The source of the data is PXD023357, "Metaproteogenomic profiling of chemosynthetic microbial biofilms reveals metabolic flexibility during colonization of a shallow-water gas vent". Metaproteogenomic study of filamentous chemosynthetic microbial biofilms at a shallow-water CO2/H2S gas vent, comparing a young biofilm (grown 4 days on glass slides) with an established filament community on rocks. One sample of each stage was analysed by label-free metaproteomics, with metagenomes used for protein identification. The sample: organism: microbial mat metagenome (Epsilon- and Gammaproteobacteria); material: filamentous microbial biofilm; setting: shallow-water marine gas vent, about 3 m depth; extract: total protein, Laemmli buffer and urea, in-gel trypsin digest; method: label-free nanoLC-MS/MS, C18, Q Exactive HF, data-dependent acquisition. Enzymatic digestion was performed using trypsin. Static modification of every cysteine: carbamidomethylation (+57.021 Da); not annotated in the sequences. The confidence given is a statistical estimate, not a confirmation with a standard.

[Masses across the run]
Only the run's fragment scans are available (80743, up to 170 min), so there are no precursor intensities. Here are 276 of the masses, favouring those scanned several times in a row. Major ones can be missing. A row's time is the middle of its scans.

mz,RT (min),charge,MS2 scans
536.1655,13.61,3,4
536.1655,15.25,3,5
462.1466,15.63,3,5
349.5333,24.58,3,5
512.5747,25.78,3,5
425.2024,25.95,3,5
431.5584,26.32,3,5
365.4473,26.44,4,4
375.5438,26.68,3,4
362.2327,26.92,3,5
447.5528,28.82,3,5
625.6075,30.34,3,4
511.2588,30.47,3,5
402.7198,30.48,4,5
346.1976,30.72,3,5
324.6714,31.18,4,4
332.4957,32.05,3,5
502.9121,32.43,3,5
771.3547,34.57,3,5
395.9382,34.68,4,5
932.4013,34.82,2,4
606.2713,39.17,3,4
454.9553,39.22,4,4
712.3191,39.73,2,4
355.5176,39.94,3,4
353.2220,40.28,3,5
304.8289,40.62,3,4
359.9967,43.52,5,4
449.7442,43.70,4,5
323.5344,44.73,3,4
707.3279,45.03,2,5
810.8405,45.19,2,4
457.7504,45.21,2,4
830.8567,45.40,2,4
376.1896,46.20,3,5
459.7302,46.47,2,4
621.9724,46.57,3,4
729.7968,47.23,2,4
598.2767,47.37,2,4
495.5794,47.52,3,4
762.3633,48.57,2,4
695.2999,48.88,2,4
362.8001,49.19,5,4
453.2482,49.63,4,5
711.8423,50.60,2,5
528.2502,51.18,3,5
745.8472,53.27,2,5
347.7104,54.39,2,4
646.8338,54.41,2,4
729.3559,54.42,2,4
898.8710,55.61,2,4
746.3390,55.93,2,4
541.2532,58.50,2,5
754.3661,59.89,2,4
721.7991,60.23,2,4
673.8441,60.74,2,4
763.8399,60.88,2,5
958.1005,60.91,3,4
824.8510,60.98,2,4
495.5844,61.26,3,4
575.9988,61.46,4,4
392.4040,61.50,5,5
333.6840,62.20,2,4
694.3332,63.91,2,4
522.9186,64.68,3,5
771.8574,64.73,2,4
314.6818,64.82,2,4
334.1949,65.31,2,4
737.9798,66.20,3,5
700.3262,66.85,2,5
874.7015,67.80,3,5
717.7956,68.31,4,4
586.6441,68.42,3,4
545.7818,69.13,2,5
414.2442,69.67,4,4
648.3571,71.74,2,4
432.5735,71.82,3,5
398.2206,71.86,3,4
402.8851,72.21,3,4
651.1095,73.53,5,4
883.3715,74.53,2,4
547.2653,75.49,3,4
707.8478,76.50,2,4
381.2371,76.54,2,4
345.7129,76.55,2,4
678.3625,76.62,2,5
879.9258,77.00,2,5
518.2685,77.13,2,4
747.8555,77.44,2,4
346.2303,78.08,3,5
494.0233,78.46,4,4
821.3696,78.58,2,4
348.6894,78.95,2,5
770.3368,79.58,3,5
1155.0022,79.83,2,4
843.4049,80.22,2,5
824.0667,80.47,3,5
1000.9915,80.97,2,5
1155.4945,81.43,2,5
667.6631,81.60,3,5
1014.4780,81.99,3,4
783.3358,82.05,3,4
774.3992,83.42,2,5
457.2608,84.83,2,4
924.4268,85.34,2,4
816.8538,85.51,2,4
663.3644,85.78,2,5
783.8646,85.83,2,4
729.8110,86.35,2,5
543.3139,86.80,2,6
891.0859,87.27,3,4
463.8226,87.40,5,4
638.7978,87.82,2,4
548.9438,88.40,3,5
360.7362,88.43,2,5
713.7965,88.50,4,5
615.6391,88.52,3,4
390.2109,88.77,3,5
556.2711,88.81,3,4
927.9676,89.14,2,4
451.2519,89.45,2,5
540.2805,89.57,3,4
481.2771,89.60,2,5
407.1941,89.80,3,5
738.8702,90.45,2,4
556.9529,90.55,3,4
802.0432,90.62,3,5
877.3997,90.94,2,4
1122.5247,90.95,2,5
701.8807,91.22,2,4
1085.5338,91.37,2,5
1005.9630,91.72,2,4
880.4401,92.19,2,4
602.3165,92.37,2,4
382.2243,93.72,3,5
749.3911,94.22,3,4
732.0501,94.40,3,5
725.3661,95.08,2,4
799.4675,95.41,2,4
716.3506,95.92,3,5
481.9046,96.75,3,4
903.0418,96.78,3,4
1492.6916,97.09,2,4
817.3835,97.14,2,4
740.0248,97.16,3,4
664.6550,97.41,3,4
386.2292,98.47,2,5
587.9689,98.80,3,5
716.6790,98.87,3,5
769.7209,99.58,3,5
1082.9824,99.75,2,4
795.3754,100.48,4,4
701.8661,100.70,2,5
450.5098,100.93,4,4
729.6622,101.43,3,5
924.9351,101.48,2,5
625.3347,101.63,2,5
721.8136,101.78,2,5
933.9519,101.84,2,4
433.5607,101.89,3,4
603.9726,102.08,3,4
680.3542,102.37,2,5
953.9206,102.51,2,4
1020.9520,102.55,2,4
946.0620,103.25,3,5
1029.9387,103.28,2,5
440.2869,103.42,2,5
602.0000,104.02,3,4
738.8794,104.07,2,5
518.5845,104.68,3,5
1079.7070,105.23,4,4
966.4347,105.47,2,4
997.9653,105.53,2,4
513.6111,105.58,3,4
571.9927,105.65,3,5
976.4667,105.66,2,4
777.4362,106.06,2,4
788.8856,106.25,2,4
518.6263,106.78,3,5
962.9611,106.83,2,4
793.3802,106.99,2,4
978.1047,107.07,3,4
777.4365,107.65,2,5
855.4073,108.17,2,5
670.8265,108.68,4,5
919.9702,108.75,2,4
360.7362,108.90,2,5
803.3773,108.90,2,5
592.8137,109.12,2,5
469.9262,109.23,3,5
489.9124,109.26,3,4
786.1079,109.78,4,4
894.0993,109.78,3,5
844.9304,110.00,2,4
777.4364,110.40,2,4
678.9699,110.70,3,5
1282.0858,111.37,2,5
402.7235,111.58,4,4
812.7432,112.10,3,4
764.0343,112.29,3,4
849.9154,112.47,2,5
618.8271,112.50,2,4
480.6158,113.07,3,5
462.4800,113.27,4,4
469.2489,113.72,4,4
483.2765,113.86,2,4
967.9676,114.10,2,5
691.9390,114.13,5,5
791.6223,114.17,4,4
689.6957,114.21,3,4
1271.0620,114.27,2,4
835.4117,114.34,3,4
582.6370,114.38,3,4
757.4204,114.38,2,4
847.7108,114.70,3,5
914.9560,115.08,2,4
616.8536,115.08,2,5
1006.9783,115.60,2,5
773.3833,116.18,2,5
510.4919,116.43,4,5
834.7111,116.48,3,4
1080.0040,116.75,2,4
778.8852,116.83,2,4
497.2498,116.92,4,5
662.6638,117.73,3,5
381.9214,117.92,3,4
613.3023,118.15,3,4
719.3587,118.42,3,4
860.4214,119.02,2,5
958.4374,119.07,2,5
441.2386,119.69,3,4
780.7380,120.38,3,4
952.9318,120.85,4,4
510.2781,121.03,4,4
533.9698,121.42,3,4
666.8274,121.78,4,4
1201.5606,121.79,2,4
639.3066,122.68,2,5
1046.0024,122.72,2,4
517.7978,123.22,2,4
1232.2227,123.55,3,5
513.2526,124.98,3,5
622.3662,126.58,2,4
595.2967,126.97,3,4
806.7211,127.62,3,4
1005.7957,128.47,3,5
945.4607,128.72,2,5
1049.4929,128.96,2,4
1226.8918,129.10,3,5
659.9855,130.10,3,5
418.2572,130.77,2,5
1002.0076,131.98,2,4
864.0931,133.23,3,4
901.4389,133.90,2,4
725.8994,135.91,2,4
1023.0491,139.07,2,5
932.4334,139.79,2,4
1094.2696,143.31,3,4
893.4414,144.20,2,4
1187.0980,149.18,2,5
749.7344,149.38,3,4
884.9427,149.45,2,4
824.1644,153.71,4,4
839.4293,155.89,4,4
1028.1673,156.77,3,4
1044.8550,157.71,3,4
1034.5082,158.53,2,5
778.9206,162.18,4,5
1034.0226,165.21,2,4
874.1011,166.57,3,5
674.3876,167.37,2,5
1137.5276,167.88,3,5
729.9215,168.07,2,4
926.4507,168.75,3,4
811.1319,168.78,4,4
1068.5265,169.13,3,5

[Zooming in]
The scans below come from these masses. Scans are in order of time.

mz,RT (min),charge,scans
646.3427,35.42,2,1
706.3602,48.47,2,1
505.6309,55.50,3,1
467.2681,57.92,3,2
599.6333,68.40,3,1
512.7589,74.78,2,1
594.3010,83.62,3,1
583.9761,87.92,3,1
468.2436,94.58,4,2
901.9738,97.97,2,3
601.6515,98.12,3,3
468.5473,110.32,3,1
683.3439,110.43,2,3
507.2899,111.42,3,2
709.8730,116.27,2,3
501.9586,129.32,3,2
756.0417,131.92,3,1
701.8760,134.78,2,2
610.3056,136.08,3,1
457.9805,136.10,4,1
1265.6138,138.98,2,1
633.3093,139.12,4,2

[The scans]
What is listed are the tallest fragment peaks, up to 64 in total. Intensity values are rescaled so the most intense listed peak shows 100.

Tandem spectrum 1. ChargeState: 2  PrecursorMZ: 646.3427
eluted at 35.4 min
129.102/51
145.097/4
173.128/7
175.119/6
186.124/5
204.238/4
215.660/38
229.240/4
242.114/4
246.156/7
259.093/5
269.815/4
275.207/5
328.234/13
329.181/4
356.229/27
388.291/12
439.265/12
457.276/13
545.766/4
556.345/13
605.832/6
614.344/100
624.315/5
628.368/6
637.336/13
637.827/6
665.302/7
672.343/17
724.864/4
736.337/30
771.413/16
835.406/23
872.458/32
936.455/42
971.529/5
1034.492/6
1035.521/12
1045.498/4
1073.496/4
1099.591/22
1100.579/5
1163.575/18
Candidates, best first:
1. KGAVTVATNM(+15.99)AGR	0.99
Assignments: [(175.119, "y_1"), (186.124, "b_2"), (328.234, "a_4"), (329.181, "int. GAVT"), (356.229, "b_4"), (439.265, "b_5-H2O"), (457.276, "b_5"), (556.345, "b_6"), (614.344, "precursor-CH4SO++"), (637.336, "precursor-H2O++"), (637.827, "precursor-NH3++"), (665.302, "y_6"), (672.343, "y_7-CH4SO"), (736.337, "y_7"), (771.413, "y_8-CH4SO"), (835.406, "y_8"), (872.458, "y_9-CH4SO"), (936.455, "y_9"), (971.529, "y_10-CH4SO"), (1035.521, "y_10"), (1163.575, "y_12")]

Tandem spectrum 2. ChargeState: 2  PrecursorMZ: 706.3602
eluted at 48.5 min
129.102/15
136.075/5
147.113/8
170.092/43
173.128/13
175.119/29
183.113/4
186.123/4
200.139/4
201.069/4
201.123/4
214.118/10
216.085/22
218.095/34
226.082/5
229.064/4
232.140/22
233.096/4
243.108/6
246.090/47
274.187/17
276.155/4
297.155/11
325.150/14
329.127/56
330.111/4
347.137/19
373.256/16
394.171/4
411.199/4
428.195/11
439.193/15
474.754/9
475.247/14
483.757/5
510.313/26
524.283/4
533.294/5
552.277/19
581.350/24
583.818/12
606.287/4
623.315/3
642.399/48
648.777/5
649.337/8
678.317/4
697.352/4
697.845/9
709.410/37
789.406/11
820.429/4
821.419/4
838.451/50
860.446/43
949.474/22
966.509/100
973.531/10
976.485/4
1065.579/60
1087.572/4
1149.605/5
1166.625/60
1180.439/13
Candidates, best first:
1. (-17.03)-QNVNIAEQQKEK	0.98
Assignments: [(129.102, "y_1-H2O"), (147.113, "y_1"), (226.082, "b_2"), (276.155, "y_2"), (297.155, "a_3"), (325.150, "b_3"), (411.199, "a_4"), (439.193, "b_4"), (524.283, "a_5"), (552.277, "b_5"), (606.287, "b_6-NH3"), (623.315, "b_6"), (697.352, "precursor-H2O++"), (697.845, "precursor-NH3++"), (789.406, "y_6"), (860.446, "y_7"), (973.531, "y_8"), (1087.572, "y_9")]

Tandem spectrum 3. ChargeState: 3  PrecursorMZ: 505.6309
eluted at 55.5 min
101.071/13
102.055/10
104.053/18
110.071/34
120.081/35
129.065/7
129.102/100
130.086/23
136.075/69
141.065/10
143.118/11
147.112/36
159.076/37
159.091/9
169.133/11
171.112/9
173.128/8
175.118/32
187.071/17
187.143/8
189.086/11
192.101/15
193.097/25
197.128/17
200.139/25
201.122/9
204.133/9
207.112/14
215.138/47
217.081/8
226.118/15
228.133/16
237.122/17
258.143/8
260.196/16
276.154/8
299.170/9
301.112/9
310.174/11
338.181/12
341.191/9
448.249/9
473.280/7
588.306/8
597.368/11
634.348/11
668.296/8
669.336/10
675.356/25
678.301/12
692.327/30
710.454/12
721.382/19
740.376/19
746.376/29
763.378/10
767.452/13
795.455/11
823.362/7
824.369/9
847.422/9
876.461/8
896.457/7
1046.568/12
Candidates, best first:
1. IKNIAVIAHVDHGK	0.90
Assignments: [(110.071, "imm. H"), (129.102, "y_1-H2O"), (130.086, "y_1-NH3"), (147.112, "y_1"), (204.133, "y_2"), (341.191, "y_3"), (763.378, "y_7"), (876.461, "y_8"), (1046.568, "y_10")]

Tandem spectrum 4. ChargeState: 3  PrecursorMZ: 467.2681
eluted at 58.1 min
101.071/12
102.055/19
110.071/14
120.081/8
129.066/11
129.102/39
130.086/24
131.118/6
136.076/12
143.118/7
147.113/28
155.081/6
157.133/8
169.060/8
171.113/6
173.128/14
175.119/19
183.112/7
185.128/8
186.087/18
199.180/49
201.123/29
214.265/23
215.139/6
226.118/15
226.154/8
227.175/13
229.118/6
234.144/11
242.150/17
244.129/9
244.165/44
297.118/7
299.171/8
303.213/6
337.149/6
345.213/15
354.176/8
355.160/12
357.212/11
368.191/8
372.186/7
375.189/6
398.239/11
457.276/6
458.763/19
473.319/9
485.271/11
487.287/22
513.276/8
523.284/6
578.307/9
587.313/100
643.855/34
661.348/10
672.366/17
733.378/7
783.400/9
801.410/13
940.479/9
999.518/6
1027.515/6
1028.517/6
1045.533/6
Candidates, best first:
1. LLGAEVRPVSSGSK	0.99
Assignments: [(102.055, "imm. E"), (129.102, "y_1-H2O"), (130.086, "y_1-NH3"), (147.113, "y_1"), (199.180, "a_2"), (227.175, "b_2"), (234.144, "y_2"), (242.150, "int. LGA"), (458.763, "y_9++"), (523.284, "y_10++"), (578.307, "y_12-H2O++"), (587.313, "y_12++"), (643.855, "y_13++"), (661.348, "y_7")]

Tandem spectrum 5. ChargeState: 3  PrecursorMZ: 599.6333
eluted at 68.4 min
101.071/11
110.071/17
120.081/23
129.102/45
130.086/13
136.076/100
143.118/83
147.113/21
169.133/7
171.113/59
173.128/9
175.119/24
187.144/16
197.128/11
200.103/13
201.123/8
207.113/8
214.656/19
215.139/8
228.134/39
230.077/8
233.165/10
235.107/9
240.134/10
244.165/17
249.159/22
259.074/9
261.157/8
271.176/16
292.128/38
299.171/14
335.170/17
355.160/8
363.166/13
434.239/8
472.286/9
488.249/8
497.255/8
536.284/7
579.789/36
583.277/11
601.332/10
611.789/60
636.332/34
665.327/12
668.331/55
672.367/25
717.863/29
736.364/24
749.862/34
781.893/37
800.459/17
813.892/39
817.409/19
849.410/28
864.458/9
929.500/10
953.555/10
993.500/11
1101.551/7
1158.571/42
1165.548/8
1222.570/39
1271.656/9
Candidates, best first:
1. VAGAYLGGDEKAEM(+15.99)LTR	0.99
Assignments: [(136.076, "imm. Y"), (143.118, "a_2"), (171.113, "b_2"), (175.119, "y_1"), (187.144, "int. LT-CO"), (197.128, "int. LT-H2O"), (200.103, "int. AGA"), (207.113, "int. AY-CO"), (215.139, "int. LT"), (228.134, "b_3"), (230.077, "int. GGD"), (235.107, "int. AY"), (271.176, "a_4"), (292.128, "int. GAY"), (299.171, "b_4"), (363.166, "int. AGAY"), (472.286, "y_4-CH4SO"), (488.249, "y_8-H2O++"), (497.255, "y_8++"), (536.284, "y_4"), (579.789, "y_11-CH4SO++"), (583.277, "y_10++"), (601.332, "y_5-CH4SO"), (611.789, "y_11++"), (636.332, "y_12-CH4SO++"), (665.327, "y_5"), (668.331, "y_12++"), (672.367, "y_6-CH4SO"), (717.863, "y_13-CH4SO++"), (736.364, "y_6"), (749.862, "y_13++"), (781.893, "y_15-CH4SO++"), (800.459, "y_7-CH4SO"), (813.892, "y_15++"), (817.409, "y_16-CH4SO++"), (849.410, "y_16++"), (864.458, "y_7"), (929.500, "y_8-CH4SO"), (993.500, "y_8"), (1101.551, "y_10-CH4SO"), (1158.571, "y_11-CH4SO"), (1165.548, "y_10"), (1222.570, "y_11"), (1271.656, "y_12-CH4SO")]

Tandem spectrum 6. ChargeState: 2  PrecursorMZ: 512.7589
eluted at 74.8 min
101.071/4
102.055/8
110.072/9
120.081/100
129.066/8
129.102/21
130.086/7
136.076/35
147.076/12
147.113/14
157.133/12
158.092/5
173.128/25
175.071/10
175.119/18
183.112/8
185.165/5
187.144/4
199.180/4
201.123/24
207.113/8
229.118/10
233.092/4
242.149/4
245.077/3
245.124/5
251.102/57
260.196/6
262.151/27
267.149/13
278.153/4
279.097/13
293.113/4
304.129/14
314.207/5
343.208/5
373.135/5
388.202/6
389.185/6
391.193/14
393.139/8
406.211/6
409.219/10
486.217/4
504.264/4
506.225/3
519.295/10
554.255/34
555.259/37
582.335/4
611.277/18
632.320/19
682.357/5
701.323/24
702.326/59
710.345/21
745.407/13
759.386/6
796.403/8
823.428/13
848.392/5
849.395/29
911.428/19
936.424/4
Candidates, best first:
1. IDNYLQMK	0.99
Assignments: [(101.071, "imm. Q"), (129.102, "y_1-H2O"), (130.086, "y_1-NH3"), (136.076, "imm. Y"), (147.113, "y_1"), (201.123, "a_2"), (229.118, "b_2"), (278.153, "y_2"), (388.202, "y_3-H2O"), (389.185, "y_3-NH3"), (406.211, "y_3"), (506.225, "b_4"), (519.295, "y_4"), (682.357, "y_5"), (796.403, "y_6"), (911.428, "y_7")]

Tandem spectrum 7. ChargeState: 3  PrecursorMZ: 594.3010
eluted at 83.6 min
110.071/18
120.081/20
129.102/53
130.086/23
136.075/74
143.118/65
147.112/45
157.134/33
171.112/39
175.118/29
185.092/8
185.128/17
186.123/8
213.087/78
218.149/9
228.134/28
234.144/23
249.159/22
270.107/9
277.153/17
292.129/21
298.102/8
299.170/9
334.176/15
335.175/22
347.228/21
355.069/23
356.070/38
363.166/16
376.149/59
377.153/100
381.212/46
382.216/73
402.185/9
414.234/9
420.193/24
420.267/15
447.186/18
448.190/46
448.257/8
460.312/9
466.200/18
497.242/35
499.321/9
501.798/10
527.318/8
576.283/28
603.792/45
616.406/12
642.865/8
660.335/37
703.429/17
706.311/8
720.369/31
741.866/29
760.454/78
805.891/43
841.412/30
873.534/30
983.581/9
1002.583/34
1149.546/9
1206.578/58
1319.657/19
Against scan 5, the neutral mass is about 16.00 Da lighter. The peaks in common include that scan's b_2, b_3, b_4 and y_1. Shifted by that mass, divided by the ion's charge: that scan's y_6 to 720.369, y_10 to 1149.546, y_11 to 1206.578, y_11++ to 603.792, y_12++ to 660.335.
Candidates, best first:
1. VAGAYLGGDEKAEMLTR	0.99
Assignments: [(136.075, "imm. Y"), (143.118, "a_2"), (171.112, "b_2"), (175.118, "y_1"), (186.123, "y_3-H2O++"), (228.134, "b_3"), (292.129, "int. GAY"), (299.170, "b_4"), (334.176, "int. YLG"), (363.166, "int. AGAY"), (603.792, "y_11++"), (660.335, "y_12++"), (720.369, "y_6"), (741.866, "y_13++"), (805.891, "y_15++"), (841.412, "y_16++"), (1149.546, "y_10"), (1206.578, "y_11"), (1319.657, "y_12")]

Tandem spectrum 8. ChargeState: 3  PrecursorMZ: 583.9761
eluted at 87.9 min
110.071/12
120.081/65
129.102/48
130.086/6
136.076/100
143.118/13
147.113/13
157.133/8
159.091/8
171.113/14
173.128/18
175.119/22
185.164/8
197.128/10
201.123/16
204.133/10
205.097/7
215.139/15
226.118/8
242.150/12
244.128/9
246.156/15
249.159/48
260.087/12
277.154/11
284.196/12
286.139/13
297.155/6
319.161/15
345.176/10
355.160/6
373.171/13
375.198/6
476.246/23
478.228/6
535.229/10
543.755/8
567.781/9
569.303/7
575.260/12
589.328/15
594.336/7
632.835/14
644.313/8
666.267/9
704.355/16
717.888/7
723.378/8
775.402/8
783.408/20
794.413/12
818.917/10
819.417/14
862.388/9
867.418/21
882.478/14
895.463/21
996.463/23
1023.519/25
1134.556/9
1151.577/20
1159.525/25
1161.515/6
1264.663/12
Candidates, best first:
1. ISDGILQQTAEQYRK	0.99
Assignments: [(129.102, "y_1-H2O"), (130.086, "y_1-NH3"), (136.076, "imm. Y"), (147.113, "y_1"), (173.128, "a_2"), (201.123, "b_2"), (260.087, "int. SDG"), (284.196, "int. GIL"), (286.139, "int. DGI"), (345.176, "a_4"), (355.160, "b_4-H2O"), (373.171, "b_4"), (567.781, "y_9-NH3++"), (594.336, "y_4"), (632.835, "y_10++"), (717.888, "y_12++"), (723.378, "y_5"), (775.402, "y_13++"), (794.413, "y_6"), (818.917, "y_14++"), (819.417, "y_14++ M+1"), (895.463, "y_7"), (1023.519, "y_8"), (1134.556, "y_9-NH3"), (1151.577, "y_9"), (1264.663, "y_10")]

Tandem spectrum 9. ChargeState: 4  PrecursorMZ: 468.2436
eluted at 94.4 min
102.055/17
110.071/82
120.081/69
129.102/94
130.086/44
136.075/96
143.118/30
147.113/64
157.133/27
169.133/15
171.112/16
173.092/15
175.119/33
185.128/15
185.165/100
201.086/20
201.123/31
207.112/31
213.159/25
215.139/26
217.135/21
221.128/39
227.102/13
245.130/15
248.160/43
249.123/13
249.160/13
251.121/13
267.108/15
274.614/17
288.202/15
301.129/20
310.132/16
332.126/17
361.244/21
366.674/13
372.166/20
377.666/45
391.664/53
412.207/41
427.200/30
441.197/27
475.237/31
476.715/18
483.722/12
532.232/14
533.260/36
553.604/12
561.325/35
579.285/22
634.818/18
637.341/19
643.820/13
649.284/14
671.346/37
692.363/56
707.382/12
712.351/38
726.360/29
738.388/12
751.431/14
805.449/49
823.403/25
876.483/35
Candidates, best first:
1. IVAYHESGHALMAELTK	0.99
Assignments: [(102.055, "imm. E"), (110.071, "imm. H"), (129.102, "y_1-H2O"), (130.086, "y_1-NH3"), (136.075, "imm. Y"), (143.118, "int. VA-CO"), (147.113, "y_1"), (157.133, "int. AL-CO"), (171.112, "int. VA"), (173.092, "int. AE-CO"), (185.128, "int. AL"), (185.165, "a_2"), (201.086, "int. AE"), (213.159, "b_2"), (215.139, "int. LT"), (217.135, "int. LM-CO"), (245.130, "int. LM"), (248.160, "y_2"), (267.108, "int. HE"), (301.129, "int. YH"), (332.126, "int. MAE"), (361.244, "y_3"), (372.166, "int. AYH"), (475.237, "y_13+++"), (533.260, "b_10++"), (561.325, "y_5"), (634.818, "y_12-H2O++"), (643.820, "y_12++"), (692.363, "y_6"), (712.351, "y_13++"), (805.449, "y_7"), (876.483, "y_8")]

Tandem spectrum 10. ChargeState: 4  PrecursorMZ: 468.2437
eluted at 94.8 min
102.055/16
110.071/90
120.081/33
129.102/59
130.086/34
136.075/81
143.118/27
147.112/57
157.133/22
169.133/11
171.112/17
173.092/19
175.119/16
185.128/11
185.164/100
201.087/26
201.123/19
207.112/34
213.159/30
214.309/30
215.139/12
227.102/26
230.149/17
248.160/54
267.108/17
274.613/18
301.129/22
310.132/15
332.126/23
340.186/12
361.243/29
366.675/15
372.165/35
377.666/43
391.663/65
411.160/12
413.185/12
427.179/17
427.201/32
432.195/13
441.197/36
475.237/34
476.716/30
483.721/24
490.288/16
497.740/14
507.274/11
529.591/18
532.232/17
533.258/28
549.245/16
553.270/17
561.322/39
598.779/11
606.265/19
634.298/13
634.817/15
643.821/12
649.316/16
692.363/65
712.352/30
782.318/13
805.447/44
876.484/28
Same precursor as scan 9 and at about the same time. The peaks in common include scan 9's y_3, y_5, y_6, y_7, y_8, y_12++, y_13++ and y_13+++.
Candidates, best first:
1. IVAYHESGHALMAELTK	0.99
Assignments: [(102.055, "imm. E"), (110.071, "imm. H"), (129.102, "y_1-H2O"), (130.086, "y_1-NH3"), (136.075, "imm. Y"), (143.118, "int. VA-CO"), (147.112, "y_1"), (157.133, "int. AL-CO"), (171.112, "int. VA"), (173.092, "int. AE-CO"), (185.128, "int. AL"), (185.164, "a_2"), (201.087, "int. AE"), (213.159, "b_2"), (215.139, "int. LT"), (230.149, "y_2-H2O"), (248.160, "y_2"), (267.108, "int. HE"), (301.129, "int. YH"), (332.126, "int. MAE"), (361.243, "y_3"), (372.165, "int. AYH"), (411.160, "int. HESG"), (475.237, "y_13+++"), (490.288, "y_4"), (497.740, "b_9++"), (507.274, "y_9++"), (529.591, "y_14+++"), (533.258, "b_10++"), (553.270, "y_15+++"), (561.322, "y_5"), (634.817, "y_12-H2O++"), (643.821, "y_12++"), (692.363, "y_6"), (712.352, "y_13++"), (805.447, "y_7"), (876.484, "y_8")]

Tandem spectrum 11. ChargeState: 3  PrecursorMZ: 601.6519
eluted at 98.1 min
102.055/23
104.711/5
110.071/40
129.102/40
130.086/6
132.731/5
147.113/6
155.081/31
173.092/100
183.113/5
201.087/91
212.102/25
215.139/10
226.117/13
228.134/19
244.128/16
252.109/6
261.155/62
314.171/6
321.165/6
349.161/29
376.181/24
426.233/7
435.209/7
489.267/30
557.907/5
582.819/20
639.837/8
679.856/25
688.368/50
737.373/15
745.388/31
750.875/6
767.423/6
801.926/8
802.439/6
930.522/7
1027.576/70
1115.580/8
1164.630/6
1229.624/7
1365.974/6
Candidates, best first:
1. AEINPNHPNLTILDNK	0.99
Assignments: [(102.055, "imm. E"), (110.071, "imm. H"), (129.102, "y_1-H2O"), (130.086, "y_1-NH3"), (147.113, "y_1"), (173.092, "a_2"), (201.087, "b_2"), (212.102, "int. NP"), (215.139, "int. LT"), (228.134, "int. IN"), (244.128, "y_2-NH3"), (252.109, "int. NH"), (261.155, "y_2"), (314.171, "b_3"), (349.161, "int. PNH"), (376.181, "y_3"), (426.233, "int. PNLT"), (489.267, "y_4"), (582.819, "y_10++"), (639.837, "y_11++"), (679.856, "y_12-NH3++"), (688.368, "y_12++"), (745.388, "y_13++"), (801.926, "y_14++"), (930.522, "y_8"), (1027.576, "y_9"), (1164.630, "y_10")]

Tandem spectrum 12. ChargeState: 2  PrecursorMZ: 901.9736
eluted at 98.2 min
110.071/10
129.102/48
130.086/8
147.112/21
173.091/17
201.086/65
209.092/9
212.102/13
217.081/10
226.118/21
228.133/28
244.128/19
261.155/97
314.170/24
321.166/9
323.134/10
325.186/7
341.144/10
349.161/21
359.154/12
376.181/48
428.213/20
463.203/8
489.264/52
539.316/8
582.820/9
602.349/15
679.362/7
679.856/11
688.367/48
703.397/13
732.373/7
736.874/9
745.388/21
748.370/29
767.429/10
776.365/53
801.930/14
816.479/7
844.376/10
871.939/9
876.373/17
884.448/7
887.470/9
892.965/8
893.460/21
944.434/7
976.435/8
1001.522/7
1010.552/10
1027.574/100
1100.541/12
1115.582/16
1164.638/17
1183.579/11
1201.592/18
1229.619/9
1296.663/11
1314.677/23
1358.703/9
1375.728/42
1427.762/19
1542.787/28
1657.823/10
The same neutral mass as scan 11, at another charge and at about the same time. Shared peaks include scan 11's y_3, y_4, y_9, y_10, y_10++, y_12++, y_13++ and y_14++.
Candidates, best first:
1. AEINPNHPNLTILDNK	0.99
Assignments: [(110.071, "imm. H"), (129.102, "y_1-H2O"), (130.086, "y_1-NH3"), (147.112, "y_1"), (173.091, "a_2"), (201.086, "b_2"), (212.102, "int. NP"), (228.133, "int. IN"), (244.128, "y_2-NH3"), (261.155, "y_2"), (314.170, "b_3"), (325.186, "int. INP"), (349.161, "int. PNH"), (359.154, "y_3-NH3"), (376.181, "y_3"), (428.213, "b_4"), (463.203, "int. NPNH"), (489.264, "y_4"), (539.316, "int. PNLTI"), (582.820, "y_10++"), (602.349, "y_5"), (679.362, "y_12-H2O++"), (679.856, "y_12-NH3++"), (688.367, "y_12++"), (703.397, "y_6"), (736.874, "y_13-NH3++"), (745.388, "y_13++"), (748.370, "a_7"), (776.365, "b_7"), (801.930, "y_14++"), (816.479, "y_7"), (892.965, "precursor-H2O++"), (893.460, "precursor-NH3++"), (1010.552, "y_9-NH3"), (1027.574, "y_9"), (1100.541, "b_10"), (1164.638, "y_10"), (1183.579, "b_11-H2O"), (1201.592, "b_11"), (1296.663, "b_12-H2O"), (1314.677, "b_12"), (1358.703, "y_12-NH3"), (1375.728, "y_12"), (1427.762, "b_13"), (1542.787, "b_14")]

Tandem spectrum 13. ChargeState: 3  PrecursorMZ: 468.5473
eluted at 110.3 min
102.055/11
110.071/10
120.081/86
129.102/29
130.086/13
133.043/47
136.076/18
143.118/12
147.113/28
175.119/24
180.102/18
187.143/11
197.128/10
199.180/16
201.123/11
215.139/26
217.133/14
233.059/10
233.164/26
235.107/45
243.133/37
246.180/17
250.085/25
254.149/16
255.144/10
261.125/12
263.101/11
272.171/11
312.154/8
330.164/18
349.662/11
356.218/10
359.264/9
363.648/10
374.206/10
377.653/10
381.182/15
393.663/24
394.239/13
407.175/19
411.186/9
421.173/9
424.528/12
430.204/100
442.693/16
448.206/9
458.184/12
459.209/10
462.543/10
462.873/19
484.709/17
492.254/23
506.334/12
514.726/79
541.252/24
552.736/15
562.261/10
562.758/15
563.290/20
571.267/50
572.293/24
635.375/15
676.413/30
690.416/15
Candidates, best first:
1. DFILEGQAGYPR and a calcium ion in place of two protons (+37.947 Da), position not fixed by the fragments	0.90
Assignments: [(120.081, "imm. F"), (136.076, "imm. Y"), (175.119, "y_1"), (235.107, "a_2"), (255.144, "y_2-NH3"), (263.101, "b_2"), (272.171, "y_2"), (381.182, "y_10+++"), (430.204, "y_11+++"), (458.184, "y_8++"), (462.543, "precursor-H2O+++"), (462.873, "precursor-NH3+++"), (492.254, "y_4"), (514.726, "y_9++"), (562.261, "y_10-H2O++"), (562.758, "y_10-NH3++"), (563.290, "y_5"), (571.267, "y_10++")]

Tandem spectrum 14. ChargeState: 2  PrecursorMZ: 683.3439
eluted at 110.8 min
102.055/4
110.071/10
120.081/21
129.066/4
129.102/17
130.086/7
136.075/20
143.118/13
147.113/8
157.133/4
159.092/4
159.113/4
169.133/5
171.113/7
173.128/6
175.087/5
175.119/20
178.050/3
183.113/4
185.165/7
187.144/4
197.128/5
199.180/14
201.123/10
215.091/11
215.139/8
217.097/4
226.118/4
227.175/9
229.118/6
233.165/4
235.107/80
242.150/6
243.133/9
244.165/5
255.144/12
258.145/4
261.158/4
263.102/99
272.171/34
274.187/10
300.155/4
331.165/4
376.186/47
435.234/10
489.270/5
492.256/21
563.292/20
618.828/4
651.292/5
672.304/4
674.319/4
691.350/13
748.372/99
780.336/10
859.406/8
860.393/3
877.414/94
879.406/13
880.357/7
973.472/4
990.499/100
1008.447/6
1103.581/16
Compared with scan 13, this peptide measures about 37.95 Da lighter. Shared peaks include that scan's b_2, y_1, y_2, y_4 and y_5.
Candidates, best first:
1. DFILEGQAGYPR	0.99
Assignments: [(102.055, "imm. E"), (120.081, "imm. F"), (129.066, "int. AG"), (136.075, "imm. Y"), (175.119, "y_1"), (199.180, "int. IL-CO"), (215.139, "int. LE-CO"), (227.175, "int. IL"), (233.165, "int. FI-CO"), (235.107, "a_2"), (243.133, "int. LE"), (255.144, "y_2-NH3"), (261.158, "int. FI"), (263.102, "b_2"), (272.171, "y_2"), (300.155, "int. LEG"), (376.186, "b_3"), (435.234, "y_3"), (489.270, "b_4"), (492.256, "y_4"), (563.292, "y_5"), (674.319, "y_6-NH3"), (691.350, "y_6"), (748.372, "y_7"), (859.406, "y_8-H2O"), (860.393, "y_8-NH3"), (877.414, "y_8"), (973.472, "y_9-NH3"), (990.499, "y_9"), (1103.581, "y_10")]

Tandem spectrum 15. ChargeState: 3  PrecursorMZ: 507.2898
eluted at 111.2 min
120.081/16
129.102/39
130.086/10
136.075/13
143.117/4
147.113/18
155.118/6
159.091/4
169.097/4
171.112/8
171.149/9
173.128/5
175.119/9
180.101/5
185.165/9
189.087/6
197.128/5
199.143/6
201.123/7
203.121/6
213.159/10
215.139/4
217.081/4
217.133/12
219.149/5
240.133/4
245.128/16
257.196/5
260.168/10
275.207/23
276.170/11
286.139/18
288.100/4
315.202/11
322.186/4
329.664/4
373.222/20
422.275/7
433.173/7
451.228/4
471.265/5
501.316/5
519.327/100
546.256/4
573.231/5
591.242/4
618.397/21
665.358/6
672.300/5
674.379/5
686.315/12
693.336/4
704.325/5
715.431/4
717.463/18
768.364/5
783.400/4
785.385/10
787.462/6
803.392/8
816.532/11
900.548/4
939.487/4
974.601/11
Candidates, best first:
1. IGDLM(+15.99)GTVVVPFKK	0.99
Assignments: [(120.081, "imm. F"), (129.102, "y_1-H2O"), (130.086, "y_1-NH3"), (143.117, "a_2"), (147.113, "y_1"), (171.112, "b_2"), (171.149, "int. VV-CO"), (173.128, "int. TV-CO"), (197.128, "int. VP"), (199.143, "int. VV"), (201.123, "int. TV"), (217.133, "int. PF-CO"), (245.128, "int. PF"), (257.196, "y_2-H2O"), (260.168, "y_4++"), (275.207, "y_2"), (276.170, "int. FK"), (286.139, "b_3"), (373.222, "int. PFK"), (422.275, "y_3"), (433.173, "int. GDLM(+15.99)"), (501.316, "y_4-H2O"), (519.327, "y_4"), (546.256, "b_5"), (618.397, "y_5"), (686.315, "b_7-H2O"), (704.325, "b_7"), (717.463, "y_6"), (785.385, "b_8-H2O"), (803.392, "b_8"), (816.532, "y_7"), (900.548, "y_8-NH3"), (974.601, "y_9")]

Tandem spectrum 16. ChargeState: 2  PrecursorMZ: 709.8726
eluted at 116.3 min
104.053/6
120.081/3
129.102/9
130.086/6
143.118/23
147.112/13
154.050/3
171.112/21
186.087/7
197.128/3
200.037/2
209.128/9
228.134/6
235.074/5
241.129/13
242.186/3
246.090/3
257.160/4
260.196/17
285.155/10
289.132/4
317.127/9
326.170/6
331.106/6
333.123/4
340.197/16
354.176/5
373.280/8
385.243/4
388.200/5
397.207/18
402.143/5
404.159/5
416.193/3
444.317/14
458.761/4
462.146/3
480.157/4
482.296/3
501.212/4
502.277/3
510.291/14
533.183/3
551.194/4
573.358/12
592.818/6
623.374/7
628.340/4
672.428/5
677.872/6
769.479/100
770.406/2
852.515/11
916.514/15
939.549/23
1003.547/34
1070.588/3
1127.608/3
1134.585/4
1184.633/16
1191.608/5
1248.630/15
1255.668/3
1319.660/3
Candidates, best first:
1. VAGGMSM(+15.99)PVEAILK	0.99
Assignments: [(104.053, "imm. M"), (129.102, "y_1-H2O"), (130.086, "y_1-NH3"), (143.118, "a_2"), (147.112, "y_1"), (171.112, "b_2"), (186.087, "int. AGG"), (197.128, "int. PV"), (228.134, "b_3"), (235.074, "int. SM(+15.99)"), (242.186, "y_2-H2O"), (246.090, "int. GGM"), (257.160, "a_4"), (260.196, "y_2"), (285.155, "b_4"), (317.127, "int. AGGM"), (326.170, "int. PVE"), (333.123, "int. GGMS"), (373.280, "y_3"), (385.243, "y_7++"), (388.200, "a_5"), (397.207, "int. PVEA"), (416.193, "b_5"), (444.317, "y_4"), (458.761, "y_8++"), (502.277, "y_9++"), (510.291, "int. PVEAI"), (573.358, "y_5"), (623.374, "int. PVEAIL"), (672.428, "y_6"), (677.872, "precursor-CH4SO++"), (769.479, "y_7"), (852.515, "y_8-CH4SO"), (916.514, "y_8"), (939.549, "y_9-CH4SO"), (1003.547, "y_9"), (1070.588, "y_10-CH4SO"), (1127.608, "y_11-CH4SO"), (1134.585, "y_10"), (1184.633, "y_12-CH4SO"), (1191.608, "y_11"), (1248.630, "y_12"), (1255.668, "y_13-CH4SO"), (1319.660, "y_13")]

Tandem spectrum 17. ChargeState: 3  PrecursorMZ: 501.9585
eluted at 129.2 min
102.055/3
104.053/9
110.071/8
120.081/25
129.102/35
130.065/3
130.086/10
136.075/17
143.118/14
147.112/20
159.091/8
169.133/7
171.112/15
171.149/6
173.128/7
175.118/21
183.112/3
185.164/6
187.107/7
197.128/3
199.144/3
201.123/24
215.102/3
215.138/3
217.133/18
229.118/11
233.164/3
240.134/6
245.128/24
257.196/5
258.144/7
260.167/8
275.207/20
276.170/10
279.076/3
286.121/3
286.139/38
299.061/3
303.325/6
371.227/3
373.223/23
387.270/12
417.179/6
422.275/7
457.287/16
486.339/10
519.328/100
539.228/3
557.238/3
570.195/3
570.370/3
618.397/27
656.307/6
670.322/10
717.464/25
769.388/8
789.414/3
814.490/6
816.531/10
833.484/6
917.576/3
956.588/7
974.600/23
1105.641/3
Against scan 15, this peptide measures about 15.99 Da lighter. The peaks in common include scan 15's y_2, y_3, y_4, y_4++, y_5, y_6, y_7 and y_9.
Candidates, best first:
1. IGDLMGTVVVPFKK	0.99
Assignments: [(104.053, "imm. M"), (120.081, "imm. F"), (129.102, "y_1-H2O"), (130.086, "y_1-NH3"), (143.118, "a_2"), (147.112, "y_1"), (169.133, "int. VP-CO"), (171.112, "b_2"), (171.149, "int. VV-CO"), (173.128, "int. TV-CO"), (183.112, "int. TV-H2O"), (197.128, "int. VP"), (199.144, "int. VV"), (201.123, "int. TV"), (217.133, "int. PF-CO"), (229.118, "int. DL"), (245.128, "int. PF"), (257.196, "y_2-H2O"), (258.144, "a_3"), (260.167, "y_4++"), (275.207, "y_2"), (276.170, "int. FK"), (286.139, "b_3"), (373.223, "int. PFK"), (417.179, "int. GDLM"), (422.275, "y_3"), (519.328, "y_4"), (618.397, "y_5"), (670.322, "b_7-H2O"), (717.464, "y_6"), (769.388, "b_8-H2O"), (816.531, "y_7"), (917.576, "y_8"), (956.588, "y_9-H2O"), (974.600, "y_9"), (1105.641, "y_10")]

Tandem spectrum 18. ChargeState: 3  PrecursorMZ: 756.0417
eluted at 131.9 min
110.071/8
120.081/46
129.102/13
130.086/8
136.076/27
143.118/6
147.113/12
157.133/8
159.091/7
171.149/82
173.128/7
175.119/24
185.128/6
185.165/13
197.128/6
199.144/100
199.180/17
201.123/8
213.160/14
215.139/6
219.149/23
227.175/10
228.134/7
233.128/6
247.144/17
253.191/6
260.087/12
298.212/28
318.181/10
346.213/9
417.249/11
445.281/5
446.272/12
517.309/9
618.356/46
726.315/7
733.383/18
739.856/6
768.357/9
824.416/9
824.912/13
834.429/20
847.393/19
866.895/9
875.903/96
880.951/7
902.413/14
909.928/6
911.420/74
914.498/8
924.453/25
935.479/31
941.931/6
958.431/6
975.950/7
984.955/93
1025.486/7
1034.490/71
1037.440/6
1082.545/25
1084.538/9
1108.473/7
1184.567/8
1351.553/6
Candidates, best first: not identified

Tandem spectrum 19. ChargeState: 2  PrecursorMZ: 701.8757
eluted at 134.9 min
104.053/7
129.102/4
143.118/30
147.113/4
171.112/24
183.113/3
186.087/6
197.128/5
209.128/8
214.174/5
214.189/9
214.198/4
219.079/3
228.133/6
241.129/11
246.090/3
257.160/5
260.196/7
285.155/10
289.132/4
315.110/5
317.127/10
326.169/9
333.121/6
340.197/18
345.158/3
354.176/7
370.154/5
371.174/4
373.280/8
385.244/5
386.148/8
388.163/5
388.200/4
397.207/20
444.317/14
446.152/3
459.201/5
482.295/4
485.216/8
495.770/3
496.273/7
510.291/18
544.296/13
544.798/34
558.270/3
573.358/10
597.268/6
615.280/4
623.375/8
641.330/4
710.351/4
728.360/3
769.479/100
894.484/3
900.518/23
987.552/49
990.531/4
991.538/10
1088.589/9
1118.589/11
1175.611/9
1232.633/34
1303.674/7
Against scan 16, the neutral mass is about 15.99 Da lighter. Recurring here: scan 16's b_4, y_1, y_2, y_3, y_4, y_5, y_7 and y_7++. Shifted by that mass: scan 16's y_8 to 900.518, y_9 to 987.552, y_10 to 1118.589, y_11 to 1175.611, y_12 to 1232.633.
Candidates, best first:
1. VAGGMSMPVEAILK	0.99
Assignments: [(104.053, "imm. M"), (129.102, "y_1-H2O"), (143.118, "a_2"), (147.113, "y_1"), (171.112, "b_2"), (186.087, "int. AGG"), (197.128, "int. PV"), (219.079, "int. MS"), (228.133, "b_3"), (246.090, "int. GGM"), (257.160, "a_4"), (260.196, "y_2"), (285.155, "b_4"), (317.127, "int. AGGM"), (326.169, "int. PVE"), (333.121, "int. GGMS"), (373.280, "y_3"), (385.244, "y_7++"), (397.207, "int. PVEA"), (444.317, "y_4"), (485.216, "b_6-H2O"), (510.291, "int. PVEAI"), (573.358, "y_5"), (623.375, "int. PVEAIL"), (769.479, "y_7"), (900.518, "y_8"), (987.552, "y_9"), (1118.589, "y_10"), (1175.611, "y_11"), (1232.633, "y_12"), (1303.674, "y_13")]

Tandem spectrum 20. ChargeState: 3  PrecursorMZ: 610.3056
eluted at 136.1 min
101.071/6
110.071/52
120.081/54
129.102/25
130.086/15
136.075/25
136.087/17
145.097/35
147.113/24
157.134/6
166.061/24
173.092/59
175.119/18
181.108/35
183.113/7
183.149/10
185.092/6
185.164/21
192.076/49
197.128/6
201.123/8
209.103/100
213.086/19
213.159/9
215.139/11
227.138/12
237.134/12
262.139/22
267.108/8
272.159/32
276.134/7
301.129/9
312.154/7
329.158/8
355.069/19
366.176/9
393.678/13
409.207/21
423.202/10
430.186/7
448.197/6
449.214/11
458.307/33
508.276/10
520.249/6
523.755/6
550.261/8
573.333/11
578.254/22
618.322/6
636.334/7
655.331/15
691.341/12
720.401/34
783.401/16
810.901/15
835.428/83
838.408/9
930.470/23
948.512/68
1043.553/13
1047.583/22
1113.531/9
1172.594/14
Candidates, best first:
1. AHPDVHEIFFQVFDK	0.99
Assignments: [(101.071, "imm. Q"), (110.071, "imm. H"), (120.081, "imm. F"), (129.102, "y_1-H2O"), (130.086, "y_1-NH3"), (147.113, "y_1"), (181.108, "a_2"), (209.103, "b_2"), (262.139, "y_2"), (312.154, "int. PDV"), (329.158, "b_6++"), (366.176, "int. VHE"), (393.678, "b_7++"), (409.207, "y_3"), (423.202, "int. FFQ"), (449.214, "int. HPDV"), (508.276, "y_4"), (520.249, "b_5"), (523.755, "b_9++"), (578.254, "int. PDVHE"), (618.322, "y_5-H2O"), (636.334, "y_5"), (655.331, "y_10++"), (691.341, "int. PDVHEI"), (783.401, "y_6"), (810.901, "y_13++"), (930.470, "y_7"), (1043.553, "y_8"), (1172.594, "y_9")]

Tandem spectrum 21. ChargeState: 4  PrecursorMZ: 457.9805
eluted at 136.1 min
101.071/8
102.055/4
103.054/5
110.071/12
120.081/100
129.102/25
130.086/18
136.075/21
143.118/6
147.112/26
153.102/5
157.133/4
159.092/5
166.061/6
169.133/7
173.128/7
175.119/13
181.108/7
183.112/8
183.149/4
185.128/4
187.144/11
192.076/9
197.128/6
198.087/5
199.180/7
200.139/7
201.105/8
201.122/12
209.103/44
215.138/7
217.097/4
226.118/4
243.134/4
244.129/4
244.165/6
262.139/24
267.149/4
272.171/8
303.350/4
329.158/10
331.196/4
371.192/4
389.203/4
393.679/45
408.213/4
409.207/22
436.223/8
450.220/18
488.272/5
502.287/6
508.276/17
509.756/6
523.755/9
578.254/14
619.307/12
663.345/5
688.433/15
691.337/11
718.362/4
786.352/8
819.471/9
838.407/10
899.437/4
Same neutral mass as scan 20, at another charge and at about the same time. The peaks in common include scan 20's b_2, b_6++, b_7++, b_9++, y_1, y_2, y_3 and y_4.
Candidates, best first:
1. AHPDVHEIFFQVFDK	0.99
Assignments: [(101.071, "imm. Q"), (102.055, "imm. E"), (110.071, "imm. H"), (120.081, "imm. F"), (129.102, "y_1-H2O"), (130.086, "y_1-NH3"), (147.112, "y_1"), (181.108, "a_2"), (209.103, "b_2"), (215.138, "int. EI-CO"), (243.134, "int. EI"), (244.129, "y_2-H2O"), (262.139, "y_2"), (329.158, "b_6++"), (393.679, "b_7++"), (409.207, "y_3"), (450.220, "b_8++"), (508.276, "y_4"), (523.755, "b_9++"), (578.254, "int. PDVHE"), (619.307, "y_5-NH3"), (691.337, "int. PDVHEI"), (786.352, "b_7"), (899.437, "b_8")]

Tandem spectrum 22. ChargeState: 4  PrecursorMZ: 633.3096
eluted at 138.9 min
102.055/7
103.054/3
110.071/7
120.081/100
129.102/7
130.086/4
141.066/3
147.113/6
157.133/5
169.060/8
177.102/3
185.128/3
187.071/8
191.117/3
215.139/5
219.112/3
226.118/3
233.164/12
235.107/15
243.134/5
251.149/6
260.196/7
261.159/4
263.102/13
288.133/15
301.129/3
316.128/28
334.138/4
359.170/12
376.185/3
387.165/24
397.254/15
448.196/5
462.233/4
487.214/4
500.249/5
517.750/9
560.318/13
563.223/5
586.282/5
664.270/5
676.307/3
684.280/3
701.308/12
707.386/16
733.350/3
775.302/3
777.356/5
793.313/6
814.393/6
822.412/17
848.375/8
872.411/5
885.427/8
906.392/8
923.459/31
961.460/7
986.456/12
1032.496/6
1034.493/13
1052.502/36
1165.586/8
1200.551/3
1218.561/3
Candidates, best first:
1. EGFALDKENVDFIETDFYHIK	0.99
Assignments: [(102.055, "a_1"), (110.071, "imm. H"), (120.081, "imm. F"), (129.102, "y_1-H2O"), (130.086, "y_1-NH3"), (147.113, "y_1"), (157.133, "int. AL-CO"), (169.060, "b_2-H2O"), (185.128, "int. AL"), (187.071, "b_2"), (191.117, "int. FA-CO"), (215.139, "int. IE-CO"), (219.112, "int. FA"), (233.164, "int. FI-CO"), (235.107, "int. DF-CO"), (243.134, "int. IE"), (251.149, "int. HI"), (260.196, "y_2"), (261.159, "int. FI"), (263.102, "int. DF"), (301.129, "int. YH"), (316.128, "b_3-H2O"), (334.138, "b_3"), (376.185, "int. DFI"), (387.165, "b_4-H2O"), (397.254, "y_3"), (448.196, "int. FYH"), (462.233, "y_7++"), (487.214, "int. DKEN"), (500.249, "b_5-H2O"), (517.750, "y_8-H2O++"), (560.318, "y_4"), (563.223, "int. DFYH"), (707.386, "y_5"), (822.412, "y_6"), (872.411, "b_8-H2O"), (885.427, "y_14++"), (923.459, "y_7"), (986.456, "b_9-H2O"), (1034.493, "y_8-H2O"), (1052.502, "y_8"), (1165.586, "y_9"), (1200.551, "b_11-H2O"), (1218.561, "b_11")]

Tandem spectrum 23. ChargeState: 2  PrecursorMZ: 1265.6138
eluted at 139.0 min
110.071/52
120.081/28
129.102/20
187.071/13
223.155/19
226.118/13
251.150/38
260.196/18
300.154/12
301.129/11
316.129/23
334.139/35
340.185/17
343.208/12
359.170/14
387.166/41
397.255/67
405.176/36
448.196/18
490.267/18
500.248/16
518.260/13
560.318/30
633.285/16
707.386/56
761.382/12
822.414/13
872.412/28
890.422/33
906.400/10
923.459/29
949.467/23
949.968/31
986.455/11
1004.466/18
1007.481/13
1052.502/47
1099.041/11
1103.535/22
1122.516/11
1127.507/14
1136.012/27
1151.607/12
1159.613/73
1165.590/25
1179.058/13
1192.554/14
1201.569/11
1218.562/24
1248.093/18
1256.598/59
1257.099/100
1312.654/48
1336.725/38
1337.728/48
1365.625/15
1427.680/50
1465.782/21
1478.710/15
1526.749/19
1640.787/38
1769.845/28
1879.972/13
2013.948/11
Same neutral mass as scan 22, in a different charge state and at about the same time. The peaks in common include scan 22's y_2, y_3, y_4, y_5, y_6, y_7, y_8 and y_9.
Candidates, best first:
1. EGFALDKENVDFIETDFYHIK	0.99
Assignments: [(110.071, "imm. H"), (120.081, "imm. F"), (129.102, "y_1-H2O"), (187.071, "b_2"), (223.155, "int. HI-CO"), (251.150, "int. HI"), (260.196, "y_2"), (300.154, "int. ALD"), (301.129, "int. YH"), (316.129, "b_3-H2O"), (334.139, "b_3"), (387.166, "b_4-H2O"), (397.255, "y_3"), (405.176, "b_4"), (448.196, "int. FYH"), (490.267, "a_5"), (500.248, "b_5-H2O"), (518.260, "b_5"), (560.318, "y_4"), (633.285, "b_6"), (707.386, "y_5"), (761.382, "b_7"), (822.414, "y_6"), (872.412, "b_8-H2O"), (890.422, "b_8"), (923.459, "y_7"), (949.467, "y_15++"), (949.968, "y_15++ M+1"), (986.455, "b_9-H2O"), (1004.466, "b_9"), (1052.502, "y_8"), (1099.041, "y_18++"), (1103.535, "b_10"), (1127.507, "b_19-NH3++"), (1136.012, "b_19++"), (1165.590, "y_9"), (1192.554, "b_20++"), (1218.562, "b_11"), (1256.598, "precursor-H2O++"), (1257.099, "precursor-NH3++"), (1312.654, "y_10"), (1365.625, "b_12"), (1427.680, "y_11"), (1478.710, "b_13"), (1526.749, "y_12"), (1640.787, "y_13"), (1769.845, "y_14")]

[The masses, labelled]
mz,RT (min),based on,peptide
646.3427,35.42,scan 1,KGAVTVATNM(+15.99)AGR
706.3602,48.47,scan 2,(-17.03)-QNVNIAEQQKEK
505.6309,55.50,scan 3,IKNIAVIAHVDHGK
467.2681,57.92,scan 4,LLGAEVRPVSSGSK
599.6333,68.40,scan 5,VAGAYLGGDEKAEM(+15.99)LTR
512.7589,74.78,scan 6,IDNYLQMK
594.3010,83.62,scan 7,VAGAYLGGDEKAEMLTR
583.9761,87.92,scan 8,ISDGILQQTAEQYRK
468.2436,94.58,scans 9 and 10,IVAYHESGHALMAELTK
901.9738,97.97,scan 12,AEINPNHPNLTILDNK
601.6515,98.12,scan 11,AEINPNHPNLTILDNK
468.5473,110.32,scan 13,"DFILEGQAGYPR and a calcium ion in place of two protons (+37.947 Da), position not fixed by the fragments"
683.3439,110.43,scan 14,DFILEGQAGYPR
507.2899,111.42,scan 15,IGDLM(+15.99)GTVVVPFKK
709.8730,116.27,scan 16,VAGGMSM(+15.99)PVEAILK
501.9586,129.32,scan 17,IGDLMGTVVVPFKK
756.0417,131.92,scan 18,unknown
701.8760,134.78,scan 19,VAGGMSMPVEAILK
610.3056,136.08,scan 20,AHPDVHEIFFQVFDK
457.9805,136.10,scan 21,AHPDVHEIFFQVFDK
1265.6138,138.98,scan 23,EGFALDKENVDFIETDFYHIK
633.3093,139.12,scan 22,EGFALDKENVDFIETDFYHIK